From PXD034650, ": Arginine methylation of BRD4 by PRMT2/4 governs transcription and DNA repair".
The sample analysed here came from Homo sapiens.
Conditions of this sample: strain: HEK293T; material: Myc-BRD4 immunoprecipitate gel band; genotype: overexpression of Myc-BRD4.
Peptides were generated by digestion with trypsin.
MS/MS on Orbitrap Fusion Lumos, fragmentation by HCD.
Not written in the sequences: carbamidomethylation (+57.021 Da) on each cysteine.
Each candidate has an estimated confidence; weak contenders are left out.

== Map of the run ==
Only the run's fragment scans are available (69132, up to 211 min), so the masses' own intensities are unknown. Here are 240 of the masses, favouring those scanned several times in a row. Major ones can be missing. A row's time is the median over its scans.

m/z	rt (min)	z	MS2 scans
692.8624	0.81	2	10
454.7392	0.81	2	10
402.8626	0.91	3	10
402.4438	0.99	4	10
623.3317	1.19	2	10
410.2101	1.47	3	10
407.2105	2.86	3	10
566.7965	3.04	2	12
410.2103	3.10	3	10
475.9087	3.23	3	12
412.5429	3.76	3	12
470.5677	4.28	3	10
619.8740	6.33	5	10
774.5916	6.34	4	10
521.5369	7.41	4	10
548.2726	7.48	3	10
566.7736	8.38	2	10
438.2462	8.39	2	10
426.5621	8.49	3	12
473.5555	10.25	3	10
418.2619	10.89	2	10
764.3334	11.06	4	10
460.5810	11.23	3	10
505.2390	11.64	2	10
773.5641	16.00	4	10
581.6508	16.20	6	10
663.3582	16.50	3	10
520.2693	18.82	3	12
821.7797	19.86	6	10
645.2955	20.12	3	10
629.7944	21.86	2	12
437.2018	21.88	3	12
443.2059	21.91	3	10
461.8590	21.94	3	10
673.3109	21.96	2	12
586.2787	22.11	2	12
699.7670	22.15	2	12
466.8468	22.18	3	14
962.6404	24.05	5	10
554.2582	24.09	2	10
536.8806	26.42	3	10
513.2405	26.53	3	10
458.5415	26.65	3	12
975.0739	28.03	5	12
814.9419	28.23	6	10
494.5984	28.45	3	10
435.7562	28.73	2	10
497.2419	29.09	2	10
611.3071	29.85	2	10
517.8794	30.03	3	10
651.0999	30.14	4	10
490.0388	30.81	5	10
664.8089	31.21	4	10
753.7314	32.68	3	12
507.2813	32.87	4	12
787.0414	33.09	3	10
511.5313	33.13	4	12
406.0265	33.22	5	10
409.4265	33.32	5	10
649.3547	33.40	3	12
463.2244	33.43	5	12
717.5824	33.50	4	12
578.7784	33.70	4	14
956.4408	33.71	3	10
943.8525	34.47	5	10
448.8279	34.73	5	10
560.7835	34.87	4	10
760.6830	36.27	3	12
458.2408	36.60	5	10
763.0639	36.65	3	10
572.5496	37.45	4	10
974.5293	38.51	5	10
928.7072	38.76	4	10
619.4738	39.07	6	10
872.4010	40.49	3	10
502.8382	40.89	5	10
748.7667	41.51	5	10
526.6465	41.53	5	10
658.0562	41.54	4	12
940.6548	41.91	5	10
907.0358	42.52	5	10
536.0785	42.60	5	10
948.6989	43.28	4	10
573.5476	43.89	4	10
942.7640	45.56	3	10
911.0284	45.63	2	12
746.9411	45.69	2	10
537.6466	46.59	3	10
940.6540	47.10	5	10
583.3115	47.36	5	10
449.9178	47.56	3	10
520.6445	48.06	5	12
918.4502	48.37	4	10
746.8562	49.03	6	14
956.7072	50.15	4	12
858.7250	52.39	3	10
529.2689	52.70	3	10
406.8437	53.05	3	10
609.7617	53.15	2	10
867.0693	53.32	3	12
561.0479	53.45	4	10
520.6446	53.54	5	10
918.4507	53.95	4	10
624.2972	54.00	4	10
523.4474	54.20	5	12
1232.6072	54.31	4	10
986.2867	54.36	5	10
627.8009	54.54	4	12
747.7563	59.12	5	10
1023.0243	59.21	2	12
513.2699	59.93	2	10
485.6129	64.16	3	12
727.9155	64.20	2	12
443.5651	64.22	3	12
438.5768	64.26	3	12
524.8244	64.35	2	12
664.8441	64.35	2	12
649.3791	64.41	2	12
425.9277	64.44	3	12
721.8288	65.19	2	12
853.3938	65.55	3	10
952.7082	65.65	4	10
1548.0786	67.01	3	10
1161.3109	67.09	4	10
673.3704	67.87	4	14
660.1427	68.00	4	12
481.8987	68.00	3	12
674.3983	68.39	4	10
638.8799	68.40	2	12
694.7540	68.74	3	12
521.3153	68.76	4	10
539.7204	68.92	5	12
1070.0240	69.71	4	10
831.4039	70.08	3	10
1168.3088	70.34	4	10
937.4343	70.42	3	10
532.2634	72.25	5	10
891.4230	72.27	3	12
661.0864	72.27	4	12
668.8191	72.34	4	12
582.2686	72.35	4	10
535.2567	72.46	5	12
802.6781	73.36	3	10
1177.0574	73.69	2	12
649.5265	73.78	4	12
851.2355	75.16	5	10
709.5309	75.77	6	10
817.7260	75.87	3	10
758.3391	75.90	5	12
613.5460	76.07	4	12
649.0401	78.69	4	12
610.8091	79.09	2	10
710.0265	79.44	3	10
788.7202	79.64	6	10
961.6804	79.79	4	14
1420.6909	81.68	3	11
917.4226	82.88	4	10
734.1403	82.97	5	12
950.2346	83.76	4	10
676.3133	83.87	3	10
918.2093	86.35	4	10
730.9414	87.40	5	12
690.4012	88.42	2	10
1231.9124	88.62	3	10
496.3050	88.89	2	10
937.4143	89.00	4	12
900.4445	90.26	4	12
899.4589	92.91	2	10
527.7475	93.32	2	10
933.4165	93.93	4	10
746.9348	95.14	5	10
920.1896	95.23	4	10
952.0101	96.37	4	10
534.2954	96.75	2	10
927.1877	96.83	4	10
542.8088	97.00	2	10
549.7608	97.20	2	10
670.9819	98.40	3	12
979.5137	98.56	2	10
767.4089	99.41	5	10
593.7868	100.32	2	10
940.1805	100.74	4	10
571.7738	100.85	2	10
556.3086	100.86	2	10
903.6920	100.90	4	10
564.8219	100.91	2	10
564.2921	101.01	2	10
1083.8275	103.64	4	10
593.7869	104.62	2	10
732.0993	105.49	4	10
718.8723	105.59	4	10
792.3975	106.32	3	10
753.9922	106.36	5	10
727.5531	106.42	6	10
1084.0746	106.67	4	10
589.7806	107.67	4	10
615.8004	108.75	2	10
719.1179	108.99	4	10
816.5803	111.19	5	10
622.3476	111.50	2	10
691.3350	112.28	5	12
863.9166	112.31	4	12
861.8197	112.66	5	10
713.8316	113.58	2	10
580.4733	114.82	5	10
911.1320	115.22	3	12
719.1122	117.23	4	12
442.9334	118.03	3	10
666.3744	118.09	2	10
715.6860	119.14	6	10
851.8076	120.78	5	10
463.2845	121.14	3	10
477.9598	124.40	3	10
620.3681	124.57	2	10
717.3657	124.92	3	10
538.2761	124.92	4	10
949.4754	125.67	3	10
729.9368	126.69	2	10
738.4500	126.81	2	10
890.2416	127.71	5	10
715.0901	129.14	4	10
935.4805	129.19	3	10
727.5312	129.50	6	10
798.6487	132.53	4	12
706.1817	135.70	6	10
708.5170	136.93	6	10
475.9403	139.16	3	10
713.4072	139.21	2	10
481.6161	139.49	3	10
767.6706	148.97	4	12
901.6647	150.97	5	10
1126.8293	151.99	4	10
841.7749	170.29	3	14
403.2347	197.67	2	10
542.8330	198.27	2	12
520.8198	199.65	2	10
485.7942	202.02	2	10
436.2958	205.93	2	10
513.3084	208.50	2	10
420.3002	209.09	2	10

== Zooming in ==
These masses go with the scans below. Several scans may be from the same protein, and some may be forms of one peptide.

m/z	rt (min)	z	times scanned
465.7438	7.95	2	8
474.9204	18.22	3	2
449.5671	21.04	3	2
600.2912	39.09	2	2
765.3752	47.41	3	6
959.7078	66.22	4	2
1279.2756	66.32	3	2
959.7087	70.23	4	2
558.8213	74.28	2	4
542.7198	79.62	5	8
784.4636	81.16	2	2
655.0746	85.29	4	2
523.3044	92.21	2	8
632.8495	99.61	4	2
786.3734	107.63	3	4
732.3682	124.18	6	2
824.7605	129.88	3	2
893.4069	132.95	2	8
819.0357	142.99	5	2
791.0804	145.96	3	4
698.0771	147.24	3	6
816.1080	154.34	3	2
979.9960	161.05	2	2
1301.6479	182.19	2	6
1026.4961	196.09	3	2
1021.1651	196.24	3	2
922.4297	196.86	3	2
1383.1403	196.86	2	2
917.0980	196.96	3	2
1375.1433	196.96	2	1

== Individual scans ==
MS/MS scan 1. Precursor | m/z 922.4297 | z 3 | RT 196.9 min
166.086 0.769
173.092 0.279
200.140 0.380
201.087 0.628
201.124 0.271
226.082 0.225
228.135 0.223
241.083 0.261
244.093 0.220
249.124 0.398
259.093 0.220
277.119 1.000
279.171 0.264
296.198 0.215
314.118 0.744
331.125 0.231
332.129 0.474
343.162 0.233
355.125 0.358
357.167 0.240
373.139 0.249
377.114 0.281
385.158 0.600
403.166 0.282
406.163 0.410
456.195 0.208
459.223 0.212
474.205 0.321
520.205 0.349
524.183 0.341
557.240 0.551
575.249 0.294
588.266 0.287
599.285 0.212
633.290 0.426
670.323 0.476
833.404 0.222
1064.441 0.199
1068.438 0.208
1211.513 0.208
Best hit: EAMAATIDM[Oxidation]NFQSDLLSIFEENLF - strong
From: Bromodomain-containing protein 4 (BRD4, O60885)
Ions assigned: 166.09 = y1, 279.17 = y2, 201.09 = b2, 332.13 = b3, 403.17 = b4, 474.21 = b5, 575.25 = b6, 1064.44 = b10, 1211.51 = b11, 633.29 = y5-H2O, 314.12 = b3-H2O, 385.16 = b4-H2O, 456.20 = b5-H2O, 557.24 = b6-H2O, 670.32 = b7-H2O, 173.09 = a2, 200.14 = int. NL-CO, 201.12 = int. LS, 226.08 = int. EN-H2O, 228.14 = int. NL, 241.08 = int. EE-H2O, 244.09 = int. EN, 249.12 = int. FE-CO, 259.09 = int. EE, 277.12 = int. FE, 331.13 = int. QSD, 355.13 = int. EEN-H2O, 373.14 = int. EEN, 377.11 = int. DM[Oxidation]N, 406.16 = int. FEE, 520.21 = int. FEEN, 524.18 = int. DM[Oxidation]NF

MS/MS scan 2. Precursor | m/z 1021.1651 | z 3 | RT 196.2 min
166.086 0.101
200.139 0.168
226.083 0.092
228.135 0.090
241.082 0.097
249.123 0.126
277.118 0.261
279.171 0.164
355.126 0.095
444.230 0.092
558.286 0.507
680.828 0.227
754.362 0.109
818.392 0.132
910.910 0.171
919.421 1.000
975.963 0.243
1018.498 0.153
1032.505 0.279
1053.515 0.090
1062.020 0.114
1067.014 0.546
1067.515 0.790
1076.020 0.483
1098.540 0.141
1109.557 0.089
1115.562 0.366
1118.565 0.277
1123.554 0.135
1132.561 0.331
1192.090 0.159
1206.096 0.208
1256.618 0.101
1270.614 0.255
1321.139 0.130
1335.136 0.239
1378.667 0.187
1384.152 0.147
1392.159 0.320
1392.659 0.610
Best hit: RREAMAATIDMNFQSDLLSIFEENLF - very strong
From: Bromodomain-containing protein 4 (BRD4, O60885)
Ions assigned: 166.09 = y1, 279.17 = y2, 444.23 = b8^2+, 1115.56 = b10, 558.29 = b10^2+, 680.83 = b12^2+, 754.36 = b13^2+, 818.39 = b14^2+, 919.42 = b16^2+, 975.96 = b17^2+, 1032.51 = b18^2+, 1076.02 = b19^2+, 1132.56 = b20^2+, 1206.10 = b21^2+, 1270.61 = b22^2+, 1335.14 = b23^2+, 1392.16 = b24^2+, 1098.54 = b10-NH3, 910.91 = b16-NH3^2+, 1067.01 = b19-H2O^2+, 1067.52 = b19-NH3^2+, 1123.55 = b20-H2O^2+, 200.14 = int. NL-CO, 228.14 = int. NL, 249.12 = int. FE-CO, 277.12 = int. FE, 1392.66 = b24^2+ 13C

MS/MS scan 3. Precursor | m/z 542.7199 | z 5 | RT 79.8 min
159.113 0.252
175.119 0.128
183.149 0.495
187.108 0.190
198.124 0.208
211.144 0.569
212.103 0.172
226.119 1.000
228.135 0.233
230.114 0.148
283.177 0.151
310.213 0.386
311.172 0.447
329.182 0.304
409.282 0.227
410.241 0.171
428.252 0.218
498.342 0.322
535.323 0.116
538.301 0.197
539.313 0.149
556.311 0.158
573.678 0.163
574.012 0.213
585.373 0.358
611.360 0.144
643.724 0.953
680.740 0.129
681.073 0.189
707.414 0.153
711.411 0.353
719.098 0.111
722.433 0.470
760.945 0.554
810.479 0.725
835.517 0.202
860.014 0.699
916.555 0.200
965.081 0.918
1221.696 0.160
Best hit: unassigned

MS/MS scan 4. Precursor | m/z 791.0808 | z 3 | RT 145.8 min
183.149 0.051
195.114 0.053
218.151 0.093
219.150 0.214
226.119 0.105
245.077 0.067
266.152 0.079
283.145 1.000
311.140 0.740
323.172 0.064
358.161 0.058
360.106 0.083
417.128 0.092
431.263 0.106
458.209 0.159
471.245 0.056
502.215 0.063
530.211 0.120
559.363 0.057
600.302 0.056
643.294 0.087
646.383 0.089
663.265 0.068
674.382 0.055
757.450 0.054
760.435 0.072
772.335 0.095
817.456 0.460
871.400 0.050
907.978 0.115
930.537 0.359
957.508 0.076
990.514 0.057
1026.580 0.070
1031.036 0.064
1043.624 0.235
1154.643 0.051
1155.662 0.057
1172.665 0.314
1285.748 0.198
Best hit: FYFVGDEDLLEIIGNSKNVAK - very strong
From: Cytoplasmic dynein 1 heavy chain 1 (DYNC1H1, Q14204)
Ions assigned: 218.15 = y2, 431.26 = y4, 559.36 = y5, 646.38 = y6, 760.44 = y7, 817.46 = y8, 930.54 = y9, 1043.62 = y10, 1172.67 = y11, 1285.75 = y12, 907.98 = y17^2+, 957.51 = y18^2+, 1031.04 = y19^2+, 311.14 = b2, 458.21 = b3, 1154.64 = y11-H2O, 283.15 = a2, 245.08 = int. DE, 358.16 = int. EDL, 360.11 = int. DED, 417.13 = int. GDED, 471.25 = int. EDLL

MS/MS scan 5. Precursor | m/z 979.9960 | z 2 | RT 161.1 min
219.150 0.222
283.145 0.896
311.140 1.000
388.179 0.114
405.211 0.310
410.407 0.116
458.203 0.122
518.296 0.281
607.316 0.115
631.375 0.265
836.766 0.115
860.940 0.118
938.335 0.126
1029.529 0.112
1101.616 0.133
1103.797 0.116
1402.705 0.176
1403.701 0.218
Against scan 4, this peptide measures about 412.24 Da lighter. The peaks in common include scan 4's b2 and b3. Moved by the same mass: scan 4's y8 to 405.21 (y4 here), y9 to 518.30 (y5 here), y10 to 631.38 (y6 here).
Best hit: FYFVGDEDLLEIIGNSK - strong
From: Cytoplasmic dynein 1 heavy chain 1 (DYNC1H1, Q14204)
Ions assigned: 405.21 = y4, 518.30 = y5, 631.38 = y6, 1101.62 = y10, 1402.71 = y13, 311.14 = b2, 458.20 = b3, 388.18 = y4-NH3, 607.32 = y11-NH3^2+, 283.15 = a2, 1403.70 = y13 13C

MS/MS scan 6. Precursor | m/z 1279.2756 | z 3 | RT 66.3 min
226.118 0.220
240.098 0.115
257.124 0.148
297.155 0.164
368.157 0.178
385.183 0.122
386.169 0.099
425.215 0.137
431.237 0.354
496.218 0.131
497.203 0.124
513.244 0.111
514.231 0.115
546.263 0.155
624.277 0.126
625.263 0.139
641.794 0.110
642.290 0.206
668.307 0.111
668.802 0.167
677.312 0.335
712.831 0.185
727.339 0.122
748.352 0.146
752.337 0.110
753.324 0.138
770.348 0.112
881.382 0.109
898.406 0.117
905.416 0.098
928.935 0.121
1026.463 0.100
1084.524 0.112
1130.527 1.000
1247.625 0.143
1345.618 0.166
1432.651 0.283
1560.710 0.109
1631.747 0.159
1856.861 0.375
Best hit: QEQQQQQQQQAAAVAAAATPQAQSSQPQS[Formyl]MLDQQR - very weak
From: Bromodomain-containing protein 4 (BRD4, O60885), if the peptide is right
Ions assigned: 431.24 = y3, 546.26 = y4, 905.42 = y7, 1130.53 = y9, 1345.62 = y11, 1432.65 = y12, 1560.71 = y13, 1631.75 = y14, 1856.86 = y16, 928.94 = y16^2+, 386.17 = b3, 514.23 = b4, 642.29 = b5, 770.35 = b6, 898.41 = b7, 1026.46 = b8, 240.10 = b2-H2O, 368.16 = b3-H2O, 496.22 = b4-H2O, 497.20 = b4-NH3, 624.28 = b5-H2O, 625.26 = b5-NH3, 752.34 = b6-H2O, 753.32 = b6-NH3, 881.38 = b7-NH3, 226.12 = int. PQ, 257.12 = int. QQ, 297.16 = int. PQA, 385.18 = int. QQQ, 425.22 = int. PQAQ, 513.24 = int. QQQQ

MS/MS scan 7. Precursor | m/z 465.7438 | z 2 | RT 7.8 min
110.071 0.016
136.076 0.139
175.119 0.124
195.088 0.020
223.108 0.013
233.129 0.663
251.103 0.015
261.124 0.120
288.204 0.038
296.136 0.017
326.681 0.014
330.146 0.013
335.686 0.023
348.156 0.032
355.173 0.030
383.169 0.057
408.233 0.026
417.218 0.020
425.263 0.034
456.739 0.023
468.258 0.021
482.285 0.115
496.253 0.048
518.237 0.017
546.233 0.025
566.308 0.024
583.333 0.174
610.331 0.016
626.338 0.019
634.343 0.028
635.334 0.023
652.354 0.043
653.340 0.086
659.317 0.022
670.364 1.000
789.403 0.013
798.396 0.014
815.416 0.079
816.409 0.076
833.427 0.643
Best hit: unknown

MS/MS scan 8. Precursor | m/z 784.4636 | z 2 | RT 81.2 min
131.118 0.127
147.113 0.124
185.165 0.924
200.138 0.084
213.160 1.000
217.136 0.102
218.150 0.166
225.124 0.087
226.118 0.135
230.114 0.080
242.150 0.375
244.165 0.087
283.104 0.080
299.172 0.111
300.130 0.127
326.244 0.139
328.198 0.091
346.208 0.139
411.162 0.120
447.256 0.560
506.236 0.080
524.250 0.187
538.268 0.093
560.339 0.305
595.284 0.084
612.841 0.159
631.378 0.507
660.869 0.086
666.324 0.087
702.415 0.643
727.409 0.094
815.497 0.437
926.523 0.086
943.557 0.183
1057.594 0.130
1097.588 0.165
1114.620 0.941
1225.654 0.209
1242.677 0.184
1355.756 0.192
Best hit: IVLQGNQLAALTQAK - very strong
From: Chromodomain-helicase-DNA-binding protein 8 (CHD8, Q9HCK8)
Ions assigned: 147.11 = y1, 218.15 = y2, 346.21 = y3, 447.26 = y4, 560.34 = y5, 631.38 = y6, 702.42 = y7, 815.50 = y8, 943.56 = y9, 1057.59 = y10, 1114.62 = y11, 1242.68 = y12, 1355.76 = y13, 213.16 = b2, 326.24 = b3, 200.14 = y2-H2O, 328.20 = y3-H2O, 926.52 = y9-NH3, 1097.59 = y11-NH3, 1225.65 = y12-NH3, 612.84 = y12-H2O^2+, 185.17 = a2, 230.11 = int. TQ, 242.15 = int. LQ, 299.17 = int. LQG, 300.13 = int. QGN

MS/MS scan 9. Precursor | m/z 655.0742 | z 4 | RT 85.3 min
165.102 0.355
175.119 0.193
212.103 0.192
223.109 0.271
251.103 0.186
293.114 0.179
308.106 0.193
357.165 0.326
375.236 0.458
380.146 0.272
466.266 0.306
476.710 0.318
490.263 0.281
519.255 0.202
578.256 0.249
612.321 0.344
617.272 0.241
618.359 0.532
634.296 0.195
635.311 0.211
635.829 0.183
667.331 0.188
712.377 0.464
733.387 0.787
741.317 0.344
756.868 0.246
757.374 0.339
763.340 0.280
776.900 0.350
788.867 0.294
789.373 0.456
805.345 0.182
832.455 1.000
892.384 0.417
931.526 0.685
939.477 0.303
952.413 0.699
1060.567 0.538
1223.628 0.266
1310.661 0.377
Best hit: FCNRYPNIELSYEVVDKDSIR - very strong
From: U5 small nuclear ribonucleoprotein 200 kDa helicase (SNRNP200, O75643)
Ions assigned: 175.12 = y1, 375.24 = y3, 490.26 = y4, 618.36 = y5, 733.39 = y6, 832.46 = y7, 931.53 = y8, 466.27 = y8^2+, 1060.57 = y9, 1223.63 = y10, 612.32 = y10^2+, 1310.66 = y11, 712.38 = y12^2+, 776.90 = y13^2+, 308.11 = b2, 578.26 = b4, 741.32 = b5, 952.41 = b7, 476.71 = b7^2+, 212.10 = int. PN, 223.11 = int. SY-CO, 251.10 = int. SY, 293.11 = int. YE, 380.15 = int. SYE

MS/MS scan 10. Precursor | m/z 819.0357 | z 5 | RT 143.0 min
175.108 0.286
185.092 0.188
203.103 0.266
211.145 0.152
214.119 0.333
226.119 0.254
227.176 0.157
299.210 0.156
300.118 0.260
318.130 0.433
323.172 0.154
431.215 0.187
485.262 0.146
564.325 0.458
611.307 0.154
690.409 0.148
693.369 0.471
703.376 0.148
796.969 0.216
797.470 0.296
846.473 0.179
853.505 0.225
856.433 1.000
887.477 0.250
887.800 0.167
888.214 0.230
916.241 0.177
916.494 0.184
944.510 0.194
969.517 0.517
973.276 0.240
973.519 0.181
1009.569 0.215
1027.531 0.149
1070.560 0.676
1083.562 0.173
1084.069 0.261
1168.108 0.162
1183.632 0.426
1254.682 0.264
Best hit: TTDLLTDWEKTKPVTGNLRPEEALQALTIYEGKFGR - strong
From: Cytoplasmic dynein 1 heavy chain 1 (DYNC1H1, Q14204)
Ions assigned: 564.33 = y5, 693.37 = y6, 856.43 = y7, 969.52 = y8, 485.26 = y8^2+, 1070.56 = y9, 1254.68 = y11, 203.10 = b2, 318.13 = b3, 431.22 = b4, 185.09 = b2-H2O, 300.12 = b3-H2O, 175.11 = a2, 227.18 = int. LL

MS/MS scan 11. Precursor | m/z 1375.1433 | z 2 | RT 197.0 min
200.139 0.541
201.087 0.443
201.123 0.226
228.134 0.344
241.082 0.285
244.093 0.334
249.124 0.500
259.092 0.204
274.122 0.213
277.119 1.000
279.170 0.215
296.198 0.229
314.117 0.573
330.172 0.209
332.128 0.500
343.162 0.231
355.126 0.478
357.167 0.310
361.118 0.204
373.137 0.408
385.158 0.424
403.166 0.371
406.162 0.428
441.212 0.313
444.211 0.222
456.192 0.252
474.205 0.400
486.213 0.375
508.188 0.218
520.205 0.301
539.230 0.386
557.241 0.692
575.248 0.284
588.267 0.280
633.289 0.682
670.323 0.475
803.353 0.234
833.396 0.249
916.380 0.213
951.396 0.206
Against scan 1, the neutral mass is about 16.00 Da lighter. Shared peaks include scan 1's b2, b3, b4, b5, b6 and y2.
Best hit: EAMAATIDMNFQSDLLSIFEENLF - strong
From: Bromodomain-containing protein 4 (BRD4, O60885)
Ions assigned: 279.17 = y2, 201.09 = b2, 332.13 = b3, 403.17 = b4, 474.21 = b5, 575.25 = b6, 803.35 = b8, 633.29 = y5-H2O, 314.12 = b3-H2O, 385.16 = b4-H2O, 456.19 = b5-H2O, 557.24 = b6-H2O, 670.32 = b7-H2O, 916.38 = b9-H2O, 274.12 = int. AMA, 355.13 = int. EEN-H2O, 361.12 = int. DMN, 373.14 = int. EEN, 406.16 = int. FEE, 444.21 = int. QSDL, 508.19 = int. DMNF, 520.21 = int. FEEN

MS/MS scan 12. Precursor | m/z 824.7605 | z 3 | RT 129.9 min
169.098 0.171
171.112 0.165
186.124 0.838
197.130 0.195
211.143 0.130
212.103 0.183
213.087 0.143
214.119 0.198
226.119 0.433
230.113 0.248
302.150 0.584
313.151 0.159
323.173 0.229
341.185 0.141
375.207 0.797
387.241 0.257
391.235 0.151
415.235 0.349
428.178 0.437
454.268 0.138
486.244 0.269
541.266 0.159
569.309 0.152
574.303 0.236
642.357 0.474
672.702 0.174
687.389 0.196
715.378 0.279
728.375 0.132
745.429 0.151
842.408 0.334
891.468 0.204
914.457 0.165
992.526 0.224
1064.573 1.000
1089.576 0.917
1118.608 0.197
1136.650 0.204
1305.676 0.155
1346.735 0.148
Best hit: NVPGFLPTNDLSQPTGFLAQPMK - strong
From: CCR4-NOT transcription complex subunit 1 (CNOT1, A5YKK6)
Ions assigned: 375.21 = y3, 574.30 = y5, 687.39 = y6, 992.53 = y9, 1089.58 = y10, 214.12 = b2, 486.24 = y4-NH3, 914.46 = y17-NH3^2+, 186.12 = a2, 302.15 = int. PGF, 313.15 = int. PTN, 415.24 = int. PGFL, 428.18 = int. PTND, 541.27 = int. PTNDL

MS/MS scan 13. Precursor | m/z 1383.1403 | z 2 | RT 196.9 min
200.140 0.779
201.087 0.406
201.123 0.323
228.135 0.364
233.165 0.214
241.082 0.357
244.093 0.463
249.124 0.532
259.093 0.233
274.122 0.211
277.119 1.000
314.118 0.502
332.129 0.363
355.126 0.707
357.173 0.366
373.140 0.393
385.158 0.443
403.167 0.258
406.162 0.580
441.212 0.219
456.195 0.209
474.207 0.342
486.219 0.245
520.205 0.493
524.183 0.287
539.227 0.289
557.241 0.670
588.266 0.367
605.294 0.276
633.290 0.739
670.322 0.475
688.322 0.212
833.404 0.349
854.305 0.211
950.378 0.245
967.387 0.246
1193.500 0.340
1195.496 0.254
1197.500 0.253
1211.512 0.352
Same neutral mass as scan 1, in a different charge state and at about the same time. The peaks in common include that scan's b2, b3, b4, b5 and b11.
Best hit: EAMAATIDM[Oxidation]NFQSDLLSIFEENLF - strong
From: Bromodomain-containing protein 4 (BRD4, O60885)
Ions assigned: 201.09 = b2, 332.13 = b3, 403.17 = b4, 474.21 = b5, 1211.51 = b11, 633.29 = y5-H2O, 314.12 = b3-H2O, 385.16 = b4-H2O, 456.20 = b5-H2O, 557.24 = b6-H2O, 670.32 = b7-H2O, 1193.50 = b11-H2O, 274.12 = int. AMA, 406.16 = int. FEE, 486.22 = int. EENL, 520.21 = int. FEEN, 524.18 = int. DM[Oxidation]NF

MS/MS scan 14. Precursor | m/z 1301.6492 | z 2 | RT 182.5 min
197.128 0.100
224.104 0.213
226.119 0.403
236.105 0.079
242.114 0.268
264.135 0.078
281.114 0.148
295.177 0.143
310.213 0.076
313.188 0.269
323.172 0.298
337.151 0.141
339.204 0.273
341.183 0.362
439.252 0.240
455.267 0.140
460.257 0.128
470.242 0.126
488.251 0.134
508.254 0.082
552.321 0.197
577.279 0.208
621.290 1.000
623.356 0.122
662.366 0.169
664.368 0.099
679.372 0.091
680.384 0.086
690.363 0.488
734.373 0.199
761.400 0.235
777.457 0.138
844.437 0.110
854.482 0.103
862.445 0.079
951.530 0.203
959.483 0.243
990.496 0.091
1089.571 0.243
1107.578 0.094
Best hit: not identified

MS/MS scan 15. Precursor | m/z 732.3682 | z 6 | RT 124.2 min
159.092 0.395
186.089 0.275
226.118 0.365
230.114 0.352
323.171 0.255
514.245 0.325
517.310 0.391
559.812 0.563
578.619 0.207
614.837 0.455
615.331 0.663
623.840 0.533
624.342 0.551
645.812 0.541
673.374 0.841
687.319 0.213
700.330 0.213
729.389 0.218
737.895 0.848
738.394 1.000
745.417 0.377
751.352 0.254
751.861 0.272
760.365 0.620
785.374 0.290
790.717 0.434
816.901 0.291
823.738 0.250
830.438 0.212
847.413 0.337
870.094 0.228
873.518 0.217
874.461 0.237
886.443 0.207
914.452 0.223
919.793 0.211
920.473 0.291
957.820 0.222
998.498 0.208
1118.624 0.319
Best hit: NRKDIENQYETQITQIEHEVSSSGQEVQSSAKEVTQLR - strong
From: Keratin, type I cytoskeletal 9 (KRT9, P35527) (or a close relative), a common contaminant
Ions assigned: 517.31 = y4, 745.42 = y6, 873.52 = y7, 1118.62 = y10, 559.81 = y10^2+, 623.84 = y11^2+, 673.37 = y12^2+, 737.90 = y13^2+, 830.44 = y15^2+, 919.79 = y25^3+, 998.50 = b8, 645.81 = b10^2+, 760.37 = b12^2+, 816.90 = b13^2+, 578.62 = b14^3+, 790.72 = b19^3+, 823.74 = b20^3+, 614.84 = y11-H2O^2+, 615.33 = y11-NH3^2+, 729.39 = y13-NH3^2+, 738.39 = b6-H2O, 687.32 = b11-H2O^2+, 751.35 = b12-H2O^2+, 186.09 = int. GQ, 230.11 = int. TQ, 624.34 = y11^2+ 13C, 751.86 = b12-H2O^2+ 13C

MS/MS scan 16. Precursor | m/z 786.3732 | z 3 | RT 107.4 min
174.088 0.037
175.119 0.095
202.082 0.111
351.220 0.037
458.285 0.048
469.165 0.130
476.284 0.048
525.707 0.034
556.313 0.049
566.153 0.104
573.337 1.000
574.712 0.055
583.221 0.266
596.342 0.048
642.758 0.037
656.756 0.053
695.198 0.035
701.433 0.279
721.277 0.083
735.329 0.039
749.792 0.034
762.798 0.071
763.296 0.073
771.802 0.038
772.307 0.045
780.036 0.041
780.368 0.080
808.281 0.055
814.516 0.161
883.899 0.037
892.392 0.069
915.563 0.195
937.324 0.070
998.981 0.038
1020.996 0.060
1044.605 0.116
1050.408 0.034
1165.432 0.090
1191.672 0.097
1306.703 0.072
Best hit: none found

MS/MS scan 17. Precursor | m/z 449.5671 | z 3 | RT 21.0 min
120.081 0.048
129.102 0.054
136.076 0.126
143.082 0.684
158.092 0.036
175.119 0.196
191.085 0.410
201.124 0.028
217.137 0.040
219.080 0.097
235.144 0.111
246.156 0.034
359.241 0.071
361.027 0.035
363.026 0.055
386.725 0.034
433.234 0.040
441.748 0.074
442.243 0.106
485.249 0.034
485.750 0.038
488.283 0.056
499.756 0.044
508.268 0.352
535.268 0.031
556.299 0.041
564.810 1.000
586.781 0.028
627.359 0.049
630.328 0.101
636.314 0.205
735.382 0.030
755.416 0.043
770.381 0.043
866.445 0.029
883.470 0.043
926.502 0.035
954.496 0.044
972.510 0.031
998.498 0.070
Best hit: SMLDQQRELAR - very strong
From: Bromodomain-containing protein 4 (BRD4, O60885)
Ions assigned: 175.12 = y1, 246.16 = y2, 359.24 = y3, 488.28 = y4, 386.73 = y6^2+, 508.27 = y8^2+, 564.81 = y9^2+, 630.33 = y10^2+, 219.08 = b2, 158.09 = y1-NH3, 627.36 = y5-NH3, 755.42 = y6-NH3, 883.47 = y7-NH3, 441.75 = y7-H2O^2+, 442.24 = y7-NH3^2+, 998.50 = y8-NH3, 499.76 = y8-NH3^2+, 556.30 = y9-NH3^2+, 191.09 = a2

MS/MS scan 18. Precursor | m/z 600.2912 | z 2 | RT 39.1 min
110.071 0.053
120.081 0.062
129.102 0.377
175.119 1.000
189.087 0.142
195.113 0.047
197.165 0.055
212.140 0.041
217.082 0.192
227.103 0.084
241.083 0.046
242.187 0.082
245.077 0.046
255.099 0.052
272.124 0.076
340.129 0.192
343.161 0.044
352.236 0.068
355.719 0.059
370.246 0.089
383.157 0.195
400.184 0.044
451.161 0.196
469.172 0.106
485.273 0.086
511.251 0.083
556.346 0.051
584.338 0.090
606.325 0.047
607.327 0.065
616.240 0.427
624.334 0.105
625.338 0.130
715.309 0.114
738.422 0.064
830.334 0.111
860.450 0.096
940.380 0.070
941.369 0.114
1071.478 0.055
Best hit: KMAEYLDSSR - weak
From: AN1-type zinc finger protein 4 (ZFAND4, Q86XD8), if the peptide is right
Ions assigned: 175.12 = y1, 1071.48 = y9

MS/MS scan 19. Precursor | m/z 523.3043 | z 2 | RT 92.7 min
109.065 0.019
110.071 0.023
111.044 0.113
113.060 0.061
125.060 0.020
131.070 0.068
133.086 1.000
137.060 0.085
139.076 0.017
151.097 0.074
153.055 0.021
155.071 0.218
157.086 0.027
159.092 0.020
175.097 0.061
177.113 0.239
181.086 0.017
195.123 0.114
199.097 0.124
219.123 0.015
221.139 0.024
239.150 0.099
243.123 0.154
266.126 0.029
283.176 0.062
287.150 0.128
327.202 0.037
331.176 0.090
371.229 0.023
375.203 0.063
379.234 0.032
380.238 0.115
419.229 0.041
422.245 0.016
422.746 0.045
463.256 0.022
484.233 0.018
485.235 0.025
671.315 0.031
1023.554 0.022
Best hit: none found

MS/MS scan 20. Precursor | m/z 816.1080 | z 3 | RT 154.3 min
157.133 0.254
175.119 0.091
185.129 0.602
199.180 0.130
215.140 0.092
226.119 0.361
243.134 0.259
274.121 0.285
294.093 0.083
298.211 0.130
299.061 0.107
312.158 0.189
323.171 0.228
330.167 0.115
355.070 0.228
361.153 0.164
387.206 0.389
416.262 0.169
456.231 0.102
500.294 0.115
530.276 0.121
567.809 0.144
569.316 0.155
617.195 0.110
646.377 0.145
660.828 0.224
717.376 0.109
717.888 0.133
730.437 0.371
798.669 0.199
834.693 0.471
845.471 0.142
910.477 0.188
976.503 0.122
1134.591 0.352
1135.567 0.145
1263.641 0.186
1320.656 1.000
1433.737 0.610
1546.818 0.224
Best hit: LALESICLLLGESTTDWKQIR - very strong
From: Cytoplasmic dynein 1 heavy chain 1 (DYNC1H1, Q14204)
Ions assigned: 175.12 = y1, 416.26 = y3, 730.44 = y5, 845.47 = y6, 1134.59 = y9, 567.81 = y9^2+, 1263.64 = y10, 1320.66 = y11, 660.83 = y11^2+, 1433.74 = y12, 717.38 = y12^2+, 1546.82 = y13, 910.48 = y15^2+, 185.13 = b2, 298.21 = b3, 157.13 = a2, 215.14 = int. LE-CO, 243.13 = int. LE, 274.12 = int. IC, 312.16 = int. LES-H2O, 330.17 = int. LES, 361.15 = int. SIC, 387.21 = int. ICL, 500.29 = int. ICLL

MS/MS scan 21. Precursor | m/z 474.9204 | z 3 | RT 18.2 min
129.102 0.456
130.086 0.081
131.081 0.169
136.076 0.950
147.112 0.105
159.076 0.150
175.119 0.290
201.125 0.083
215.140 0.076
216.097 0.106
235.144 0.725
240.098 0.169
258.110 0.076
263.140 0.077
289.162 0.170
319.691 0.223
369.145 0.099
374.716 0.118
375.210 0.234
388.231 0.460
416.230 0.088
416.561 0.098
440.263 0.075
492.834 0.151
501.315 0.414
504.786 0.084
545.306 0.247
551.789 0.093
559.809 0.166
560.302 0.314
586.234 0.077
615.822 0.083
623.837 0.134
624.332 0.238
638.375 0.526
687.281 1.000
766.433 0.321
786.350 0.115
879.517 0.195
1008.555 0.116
Best hit: ASQQEIQHIVNR - very strong
From: CCR4-NOT transcription complex subunit 1 (CNOT1, A5YKK6)
Ions assigned: 175.12 = y1, 289.16 = y2, 388.23 = y3, 501.32 = y4, 638.38 = y5, 319.69 = y5^2+, 766.43 = y6, 879.52 = y7, 440.26 = y7^2+, 1008.56 = y8, 504.79 = y8^2+, 159.08 = b2, 375.21 = y6-NH3^2+, 559.81 = y9-H2O^2+, 560.30 = y9-NH3^2+, 623.84 = y10-H2O^2+, 624.33 = y10-NH3^2+, 615.82 = b11-H2O^2+, 131.08 = a2, 216.10 = int. SQ, 240.10 = int. QE-H2O, 258.11 = int. QE

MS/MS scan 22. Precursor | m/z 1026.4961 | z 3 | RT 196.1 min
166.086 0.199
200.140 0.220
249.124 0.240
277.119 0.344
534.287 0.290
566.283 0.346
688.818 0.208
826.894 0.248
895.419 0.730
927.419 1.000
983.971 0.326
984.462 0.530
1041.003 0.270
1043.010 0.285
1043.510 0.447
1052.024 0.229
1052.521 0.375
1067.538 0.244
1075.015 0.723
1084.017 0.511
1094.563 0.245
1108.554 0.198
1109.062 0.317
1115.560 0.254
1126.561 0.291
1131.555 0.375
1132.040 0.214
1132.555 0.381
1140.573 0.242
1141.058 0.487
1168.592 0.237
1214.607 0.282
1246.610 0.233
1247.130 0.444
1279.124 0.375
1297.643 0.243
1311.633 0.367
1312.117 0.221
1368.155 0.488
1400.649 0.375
Relative to scan 2, this peptide measures about 15.99 Da heavier. Shared peaks include that scan's y1. Moved by the same mass, divided by the ion's charge: that scan's b10 to 1131.56, b10^2+ to 566.28, b12^2+ to 688.82, b16^2+ to 927.42, b17^2+ to 983.97.
Best hit: RREAM[Oxidation]AATIDMNFQSDLLSIFEENLF - strong
From: Bromodomain-containing protein 4 (BRD4, O60885)
Ions assigned: 166.09 = y1, 1131.56 = b10, 566.28 = b10^2+, 688.82 = b12^2+, 927.42 = b16^2+, 983.97 = b17^2+, 1084.02 = b19^2+, 1140.57 = b20^2+, 1075.02 = b19-H2O^2+, 1132.04 = b20-NH3^2+, 1132.56 = b10 13C

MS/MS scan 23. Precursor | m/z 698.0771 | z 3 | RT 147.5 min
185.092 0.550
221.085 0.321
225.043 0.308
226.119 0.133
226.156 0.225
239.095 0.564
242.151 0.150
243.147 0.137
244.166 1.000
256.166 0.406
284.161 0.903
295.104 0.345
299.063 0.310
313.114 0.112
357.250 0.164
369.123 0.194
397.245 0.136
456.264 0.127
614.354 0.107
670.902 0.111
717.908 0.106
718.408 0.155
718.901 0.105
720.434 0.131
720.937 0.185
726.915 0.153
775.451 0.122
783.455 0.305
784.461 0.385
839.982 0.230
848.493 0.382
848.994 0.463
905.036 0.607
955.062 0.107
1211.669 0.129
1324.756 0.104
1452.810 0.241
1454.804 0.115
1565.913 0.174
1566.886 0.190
Best hit: [Acetyl]-AAVLQQVLERTELNKLPK - very strong
From: Nucleoprotein TPR (TPR, P12270)
Ions assigned: 244.17 = y2, 357.25 = y3, 614.35 = y10^2+, 670.90 = y11^2+, 720.43 = y12^2+, 784.46 = y13^2+, 848.49 = y14^2+, 905.04 = y15^2+, 185.09 = b2, 284.16 = b3, 397.25 = b4, 226.16 = y2-H2O, 775.45 = y13-H2O^2+, 839.98 = y14-NH3^2+, 256.17 = a3, 242.15 = int. LQ, 243.15 = int. NK, 720.94 = y12^2+ 13C, 848.99 = y14^2+ 13C

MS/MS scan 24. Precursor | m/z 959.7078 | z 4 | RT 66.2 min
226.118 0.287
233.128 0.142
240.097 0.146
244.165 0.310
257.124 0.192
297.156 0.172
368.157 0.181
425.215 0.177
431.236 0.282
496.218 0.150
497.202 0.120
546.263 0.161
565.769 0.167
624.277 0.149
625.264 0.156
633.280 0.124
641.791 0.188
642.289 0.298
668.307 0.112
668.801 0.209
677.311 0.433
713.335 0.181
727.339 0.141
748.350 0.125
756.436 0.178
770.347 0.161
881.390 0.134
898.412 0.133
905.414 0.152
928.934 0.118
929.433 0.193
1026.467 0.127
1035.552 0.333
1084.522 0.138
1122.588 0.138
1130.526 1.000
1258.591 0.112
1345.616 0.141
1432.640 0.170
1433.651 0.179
Best hit: QEQQQQQQQQAAAVAAAATPQAQSSQPQS[Formyl]MLDQQR - very weak
From: Bromodomain-containing protein 4 (BRD4, O60885), if the peptide is right
Ions assigned: 431.24 = y3, 546.26 = y4, 905.41 = y7, 1130.53 = y9, 565.77 = y9^2+, 1258.59 = y10, 1345.62 = y11, 1432.64 = y12, 928.93 = y16^2+, 642.29 = b5, 770.35 = b6, 898.41 = b7, 1026.47 = b8, 240.10 = b2-H2O, 368.16 = b3-H2O, 496.22 = b4-H2O, 497.20 = b4-NH3, 624.28 = b5-H2O, 625.26 = b5-NH3, 881.39 = b7-NH3, 226.12 = int. PQ, 257.12 = int. QQ, 297.16 = int. PQA, 425.22 = int. PQAQ, 929.43 = y16^2+ 13C, 1433.65 = y12 13C

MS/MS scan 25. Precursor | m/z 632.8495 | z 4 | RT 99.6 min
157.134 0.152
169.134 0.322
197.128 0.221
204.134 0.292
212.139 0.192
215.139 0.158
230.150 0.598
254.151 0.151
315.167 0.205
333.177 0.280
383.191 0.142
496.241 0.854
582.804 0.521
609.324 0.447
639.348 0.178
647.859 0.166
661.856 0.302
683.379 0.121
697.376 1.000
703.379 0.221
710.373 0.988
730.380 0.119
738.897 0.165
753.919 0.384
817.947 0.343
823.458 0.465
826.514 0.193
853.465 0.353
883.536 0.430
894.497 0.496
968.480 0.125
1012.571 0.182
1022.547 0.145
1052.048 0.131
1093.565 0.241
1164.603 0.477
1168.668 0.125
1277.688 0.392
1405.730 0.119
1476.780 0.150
Best hit: TKPVTGNLRPEEALQALTIYEGK - very strong
From: Cytoplasmic dynein 1 heavy chain 1 (DYNC1H1, Q14204)
Ions assigned: 204.13 = y2, 333.18 = y3, 496.24 = y4, 609.32 = y5, 710.37 = y6, 823.46 = y7, 894.50 = y8, 1022.55 = y9, 230.15 = b2, 661.86 = b12^2+, 697.38 = b13^2+, 753.92 = b14^2+, 817.95 = b15^2+, 853.47 = b16^2+, 315.17 = y3-H2O, 212.14 = b2-H2O, 169.13 = int. PV-CO, 197.13 = int. PV, 215.14 = int. LT

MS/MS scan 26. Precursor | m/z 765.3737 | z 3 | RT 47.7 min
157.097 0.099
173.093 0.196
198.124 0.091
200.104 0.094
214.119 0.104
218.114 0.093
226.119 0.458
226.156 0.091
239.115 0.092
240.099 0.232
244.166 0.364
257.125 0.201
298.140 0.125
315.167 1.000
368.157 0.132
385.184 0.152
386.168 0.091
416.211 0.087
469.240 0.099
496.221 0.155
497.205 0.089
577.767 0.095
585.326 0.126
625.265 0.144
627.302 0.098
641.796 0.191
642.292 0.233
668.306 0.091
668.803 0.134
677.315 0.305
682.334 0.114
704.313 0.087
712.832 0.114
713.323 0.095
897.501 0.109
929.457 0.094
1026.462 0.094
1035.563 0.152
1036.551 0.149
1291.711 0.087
Best hit: QEQQQQQQQQAAAVAAAATPQA - strong
From: Bromodomain-containing protein 4 (BRD4, O60885)
Ions assigned: 218.11 = y2, 315.17 = y3, 416.21 = y4, 386.17 = b3, 642.29 = b5, 1026.46 = b8, 200.10 = y2-H2O, 298.14 = y3-NH3, 469.24 = y5-H2O, 240.10 = b2-H2O, 368.16 = b3-H2O, 496.22 = b4-H2O, 497.21 = b4-NH3, 214.12 = int. AAA, 385.18 = int. QQQ

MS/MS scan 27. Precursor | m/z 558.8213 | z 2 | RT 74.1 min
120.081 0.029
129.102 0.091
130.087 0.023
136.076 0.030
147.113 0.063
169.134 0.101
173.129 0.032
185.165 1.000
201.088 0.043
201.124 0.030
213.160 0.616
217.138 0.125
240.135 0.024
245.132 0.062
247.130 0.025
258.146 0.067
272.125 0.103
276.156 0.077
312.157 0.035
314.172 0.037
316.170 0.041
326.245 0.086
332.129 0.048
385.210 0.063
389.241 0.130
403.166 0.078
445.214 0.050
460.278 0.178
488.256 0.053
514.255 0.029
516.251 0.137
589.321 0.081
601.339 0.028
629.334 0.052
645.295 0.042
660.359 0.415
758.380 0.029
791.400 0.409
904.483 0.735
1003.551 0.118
Best hit: [Formyl]-INM[Oxidation]LVIELK - very weak; or [Formyl]-INM[Oxidation]LVILEK - very weak
From: Cytoplasmic dynein 1 heavy chain 1 (DYNC1H1, Q14204), if the peptide is right
Ions assigned (first sequence): 147.11 = y1, 389.24 = y3, 403.17 = b3, 516.25 = b4, 129.10 = y1-H2O, 130.09 = y1-NH3, 488.26 = a4

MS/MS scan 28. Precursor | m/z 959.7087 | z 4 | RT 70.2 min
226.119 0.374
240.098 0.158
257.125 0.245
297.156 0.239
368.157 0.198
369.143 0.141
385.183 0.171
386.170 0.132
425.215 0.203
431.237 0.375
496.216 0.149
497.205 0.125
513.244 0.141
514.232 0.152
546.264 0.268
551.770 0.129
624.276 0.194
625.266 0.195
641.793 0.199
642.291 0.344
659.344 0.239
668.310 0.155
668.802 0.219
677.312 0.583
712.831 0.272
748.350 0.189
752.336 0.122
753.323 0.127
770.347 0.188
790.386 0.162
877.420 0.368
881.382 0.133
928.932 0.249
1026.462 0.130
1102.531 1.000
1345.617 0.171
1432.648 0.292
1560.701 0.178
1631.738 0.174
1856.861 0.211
Best hit: QEQQQQQQQQAAAVAAAATPQAQSS[Formyl]QPQSMLDQQR - very weak
From: Bromodomain-containing protein 4 (BRD4, O60885), if the peptide is right
Ions assigned: 431.24 = y3, 546.26 = y4, 659.34 = y5, 790.39 = y6, 877.42 = y7, 1102.53 = y9, 551.77 = y9^2+, 1345.62 = y11, 1432.65 = y12, 1560.70 = y13, 1631.74 = y14, 1856.86 = y16, 928.93 = y16^2+, 386.17 = b3, 514.23 = b4, 642.29 = b5, 770.35 = b6, 1026.46 = b8, 240.10 = b2-H2O, 368.16 = b3-H2O, 369.14 = b3-NH3, 496.22 = b4-H2O, 497.21 = b4-NH3, 624.28 = b5-H2O, 752.34 = b6-H2O, 753.32 = b6-NH3, 881.38 = b7-NH3, 226.12 = int. PQ, 257.13 = int. QQ, 297.16 = int. PQA, 385.18 = int. QQQ, 425.22 = int. PQAQ, 513.24 = int. QQQQ

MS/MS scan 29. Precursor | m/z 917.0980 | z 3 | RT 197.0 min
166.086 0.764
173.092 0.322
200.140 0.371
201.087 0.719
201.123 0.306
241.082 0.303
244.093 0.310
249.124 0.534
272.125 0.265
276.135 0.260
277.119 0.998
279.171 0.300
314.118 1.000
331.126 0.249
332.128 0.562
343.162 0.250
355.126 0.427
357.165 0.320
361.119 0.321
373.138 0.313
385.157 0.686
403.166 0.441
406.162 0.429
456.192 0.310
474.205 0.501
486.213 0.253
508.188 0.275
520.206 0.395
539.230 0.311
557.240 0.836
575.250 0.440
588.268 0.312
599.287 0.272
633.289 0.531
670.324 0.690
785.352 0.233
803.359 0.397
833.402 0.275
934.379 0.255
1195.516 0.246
The same neutral mass as scan 11, in a different charge state and at about the same time. The peaks in common include scan 11's b2, b3, b4, b5, b6, b8 and y2.
Best hit: EAMAATIDMNFQSDLLSIFEENLF - strong
From: Bromodomain-containing protein 4 (BRD4, O60885)
Ions assigned: 166.09 = y1, 279.17 = y2, 201.09 = b2, 332.13 = b3, 403.17 = b4, 474.21 = b5, 575.25 = b6, 803.36 = b8, 1195.52 = b11, 633.29 = y5-H2O, 314.12 = b3-H2O, 385.16 = b4-H2O, 456.19 = b5-H2O, 557.24 = b6-H2O, 670.32 = b7-H2O, 785.35 = b8-H2O, 173.09 = a2, 201.12 = int. LS, 244.09 = int. EN, 249.12 = int. FE-CO, 276.14 = int. FQ, 277.12 = int. FE, 331.13 = int. QSD, 355.13 = int. EEN-H2O, 361.12 = int. DMN, 373.14 = int. EEN, 406.16 = int. FEE, 508.19 = int. DMNF, 520.21 = int. FEEN

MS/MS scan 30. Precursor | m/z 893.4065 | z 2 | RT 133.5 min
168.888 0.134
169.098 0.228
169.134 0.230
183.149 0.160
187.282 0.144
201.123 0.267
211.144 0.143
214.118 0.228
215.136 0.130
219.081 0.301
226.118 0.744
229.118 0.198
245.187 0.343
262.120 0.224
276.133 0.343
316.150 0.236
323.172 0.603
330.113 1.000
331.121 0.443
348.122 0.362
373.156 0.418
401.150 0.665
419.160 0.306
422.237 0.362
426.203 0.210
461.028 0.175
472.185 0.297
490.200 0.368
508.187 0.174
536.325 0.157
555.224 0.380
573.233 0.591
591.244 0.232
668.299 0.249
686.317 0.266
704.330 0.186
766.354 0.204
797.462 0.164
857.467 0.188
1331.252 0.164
Best hit: EAM[Oxidation]AATIDMNFQSDLL - strong
From: Bromodomain-containing protein 4 (BRD4, O60885)
Ions assigned: 245.19 = y2, 348.12 = b3, 419.16 = b4, 490.20 = b5, 591.24 = b6, 704.33 = b7, 330.11 = b3-H2O, 401.15 = b4-H2O, 426.20 = b5-CH4SO, 472.19 = b5-H2O, 573.23 = b6-H2O, 686.32 = b7-H2O, 316.15 = int. SDL, 508.19 = int. DMNF

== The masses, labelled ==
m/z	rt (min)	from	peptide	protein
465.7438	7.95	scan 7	not assigned	-
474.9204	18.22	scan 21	ASQQEIQHIVNR	CNOT1
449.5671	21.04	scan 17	SMLDQQRELAR	BRD4
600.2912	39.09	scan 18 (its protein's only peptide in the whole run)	KMAEYLDSSR (uncertain)	ZFAND4, if the peptide is right (rests on one peptide)
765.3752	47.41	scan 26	QEQQQQQQQQAAAVAAAATPQA	BRD4
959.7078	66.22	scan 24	QEQQQQQQQQAAAVAAAATPQAQSSQPQS[Formyl]MLDQQR (only a guess)	BRD4, if the peptide is right
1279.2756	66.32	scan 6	QEQQQQQQQQAAAVAAAATPQAQSSQPQS[Formyl]MLDQQR (only a guess)	BRD4, if the peptide is right
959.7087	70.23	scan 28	QEQQQQQQQQAAAVAAAATPQAQSS[Formyl]QPQSMLDQQR (only a guess)	BRD4, if the peptide is right
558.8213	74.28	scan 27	[Formyl]-INM[Oxidation]LVIELK (only a guess)	DYNC1H1, if the peptide is right
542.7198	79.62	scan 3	not assigned	-
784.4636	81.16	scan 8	IVLQGNQLAALTQAK	CHD8
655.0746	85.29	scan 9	FCNRYPNIELSYEVVDKDSIR	SNRNP200
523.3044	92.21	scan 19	not assigned	-
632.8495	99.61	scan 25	TKPVTGNLRPEEALQALTIYEGK	DYNC1H1
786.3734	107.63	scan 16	not assigned	-
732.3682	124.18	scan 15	NRKDIENQYETQITQIEHEVSSSGQEVQSSAKEVTQLR	KRT9 (or a close relative), a contaminant
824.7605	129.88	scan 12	NVPGFLPTNDLSQPTGFLAQPMK	CNOT1
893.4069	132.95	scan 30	EAM[Oxidation]AATIDMNFQSDLL	BRD4
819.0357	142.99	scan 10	TTDLLTDWEKTKPVTGNLRPEEALQALTIYEGKFGR	DYNC1H1
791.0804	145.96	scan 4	FYFVGDEDLLEIIGNSKNVAK	DYNC1H1
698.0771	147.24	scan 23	[Acetyl]-AAVLQQVLERTELNKLPK	TPR
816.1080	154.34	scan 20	LALESICLLLGESTTDWKQIR	DYNC1H1
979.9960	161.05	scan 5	FYFVGDEDLLEIIGNSK	DYNC1H1
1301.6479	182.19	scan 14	not assigned	-
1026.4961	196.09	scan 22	RREAM[Oxidation]AATIDMNFQSDLLSIFEENLF	BRD4
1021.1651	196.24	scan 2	RREAMAATIDMNFQSDLLSIFEENLF	BRD4
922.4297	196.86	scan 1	EAMAATIDM[Oxidation]NFQSDLLSIFEENLF	BRD4
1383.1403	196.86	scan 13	EAMAATIDM[Oxidation]NFQSDLLSIFEENLF	BRD4
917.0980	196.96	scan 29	EAMAATIDMNFQSDLLSIFEENLF	BRD4
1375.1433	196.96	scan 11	EAMAATIDMNFQSDLLSIFEENLF	BRD4

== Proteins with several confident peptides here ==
- Scans 1, 2, 11, 13, 17, 22, 26, 29 and 30: 5 peptides of Bromodomain-containing protein 4 (BRD4, O60885). These scans cover residues 1291-1312, 1319-1329 and 1337-1362 of its 1362 residues. Scans 6, 24 and 28 may belong here too.
- Scans 4, 5, 10, 20 and 25: 5 peptides of Cytoplasmic dynein 1 heavy chain 1 (DYNC1H1, Q14204). These scans cover residues 1254-1289, 1629-1649 and 3319-3339 of its 4646 residues. Scan 27 may belong here too.
- Scans 12 and 21: 2 peptides of CCR4-NOT transcription complex subunit 1 (CNOT1, A5YKK6). These scans cover residues 27-38 and 1578-1600 of its 2376 residues.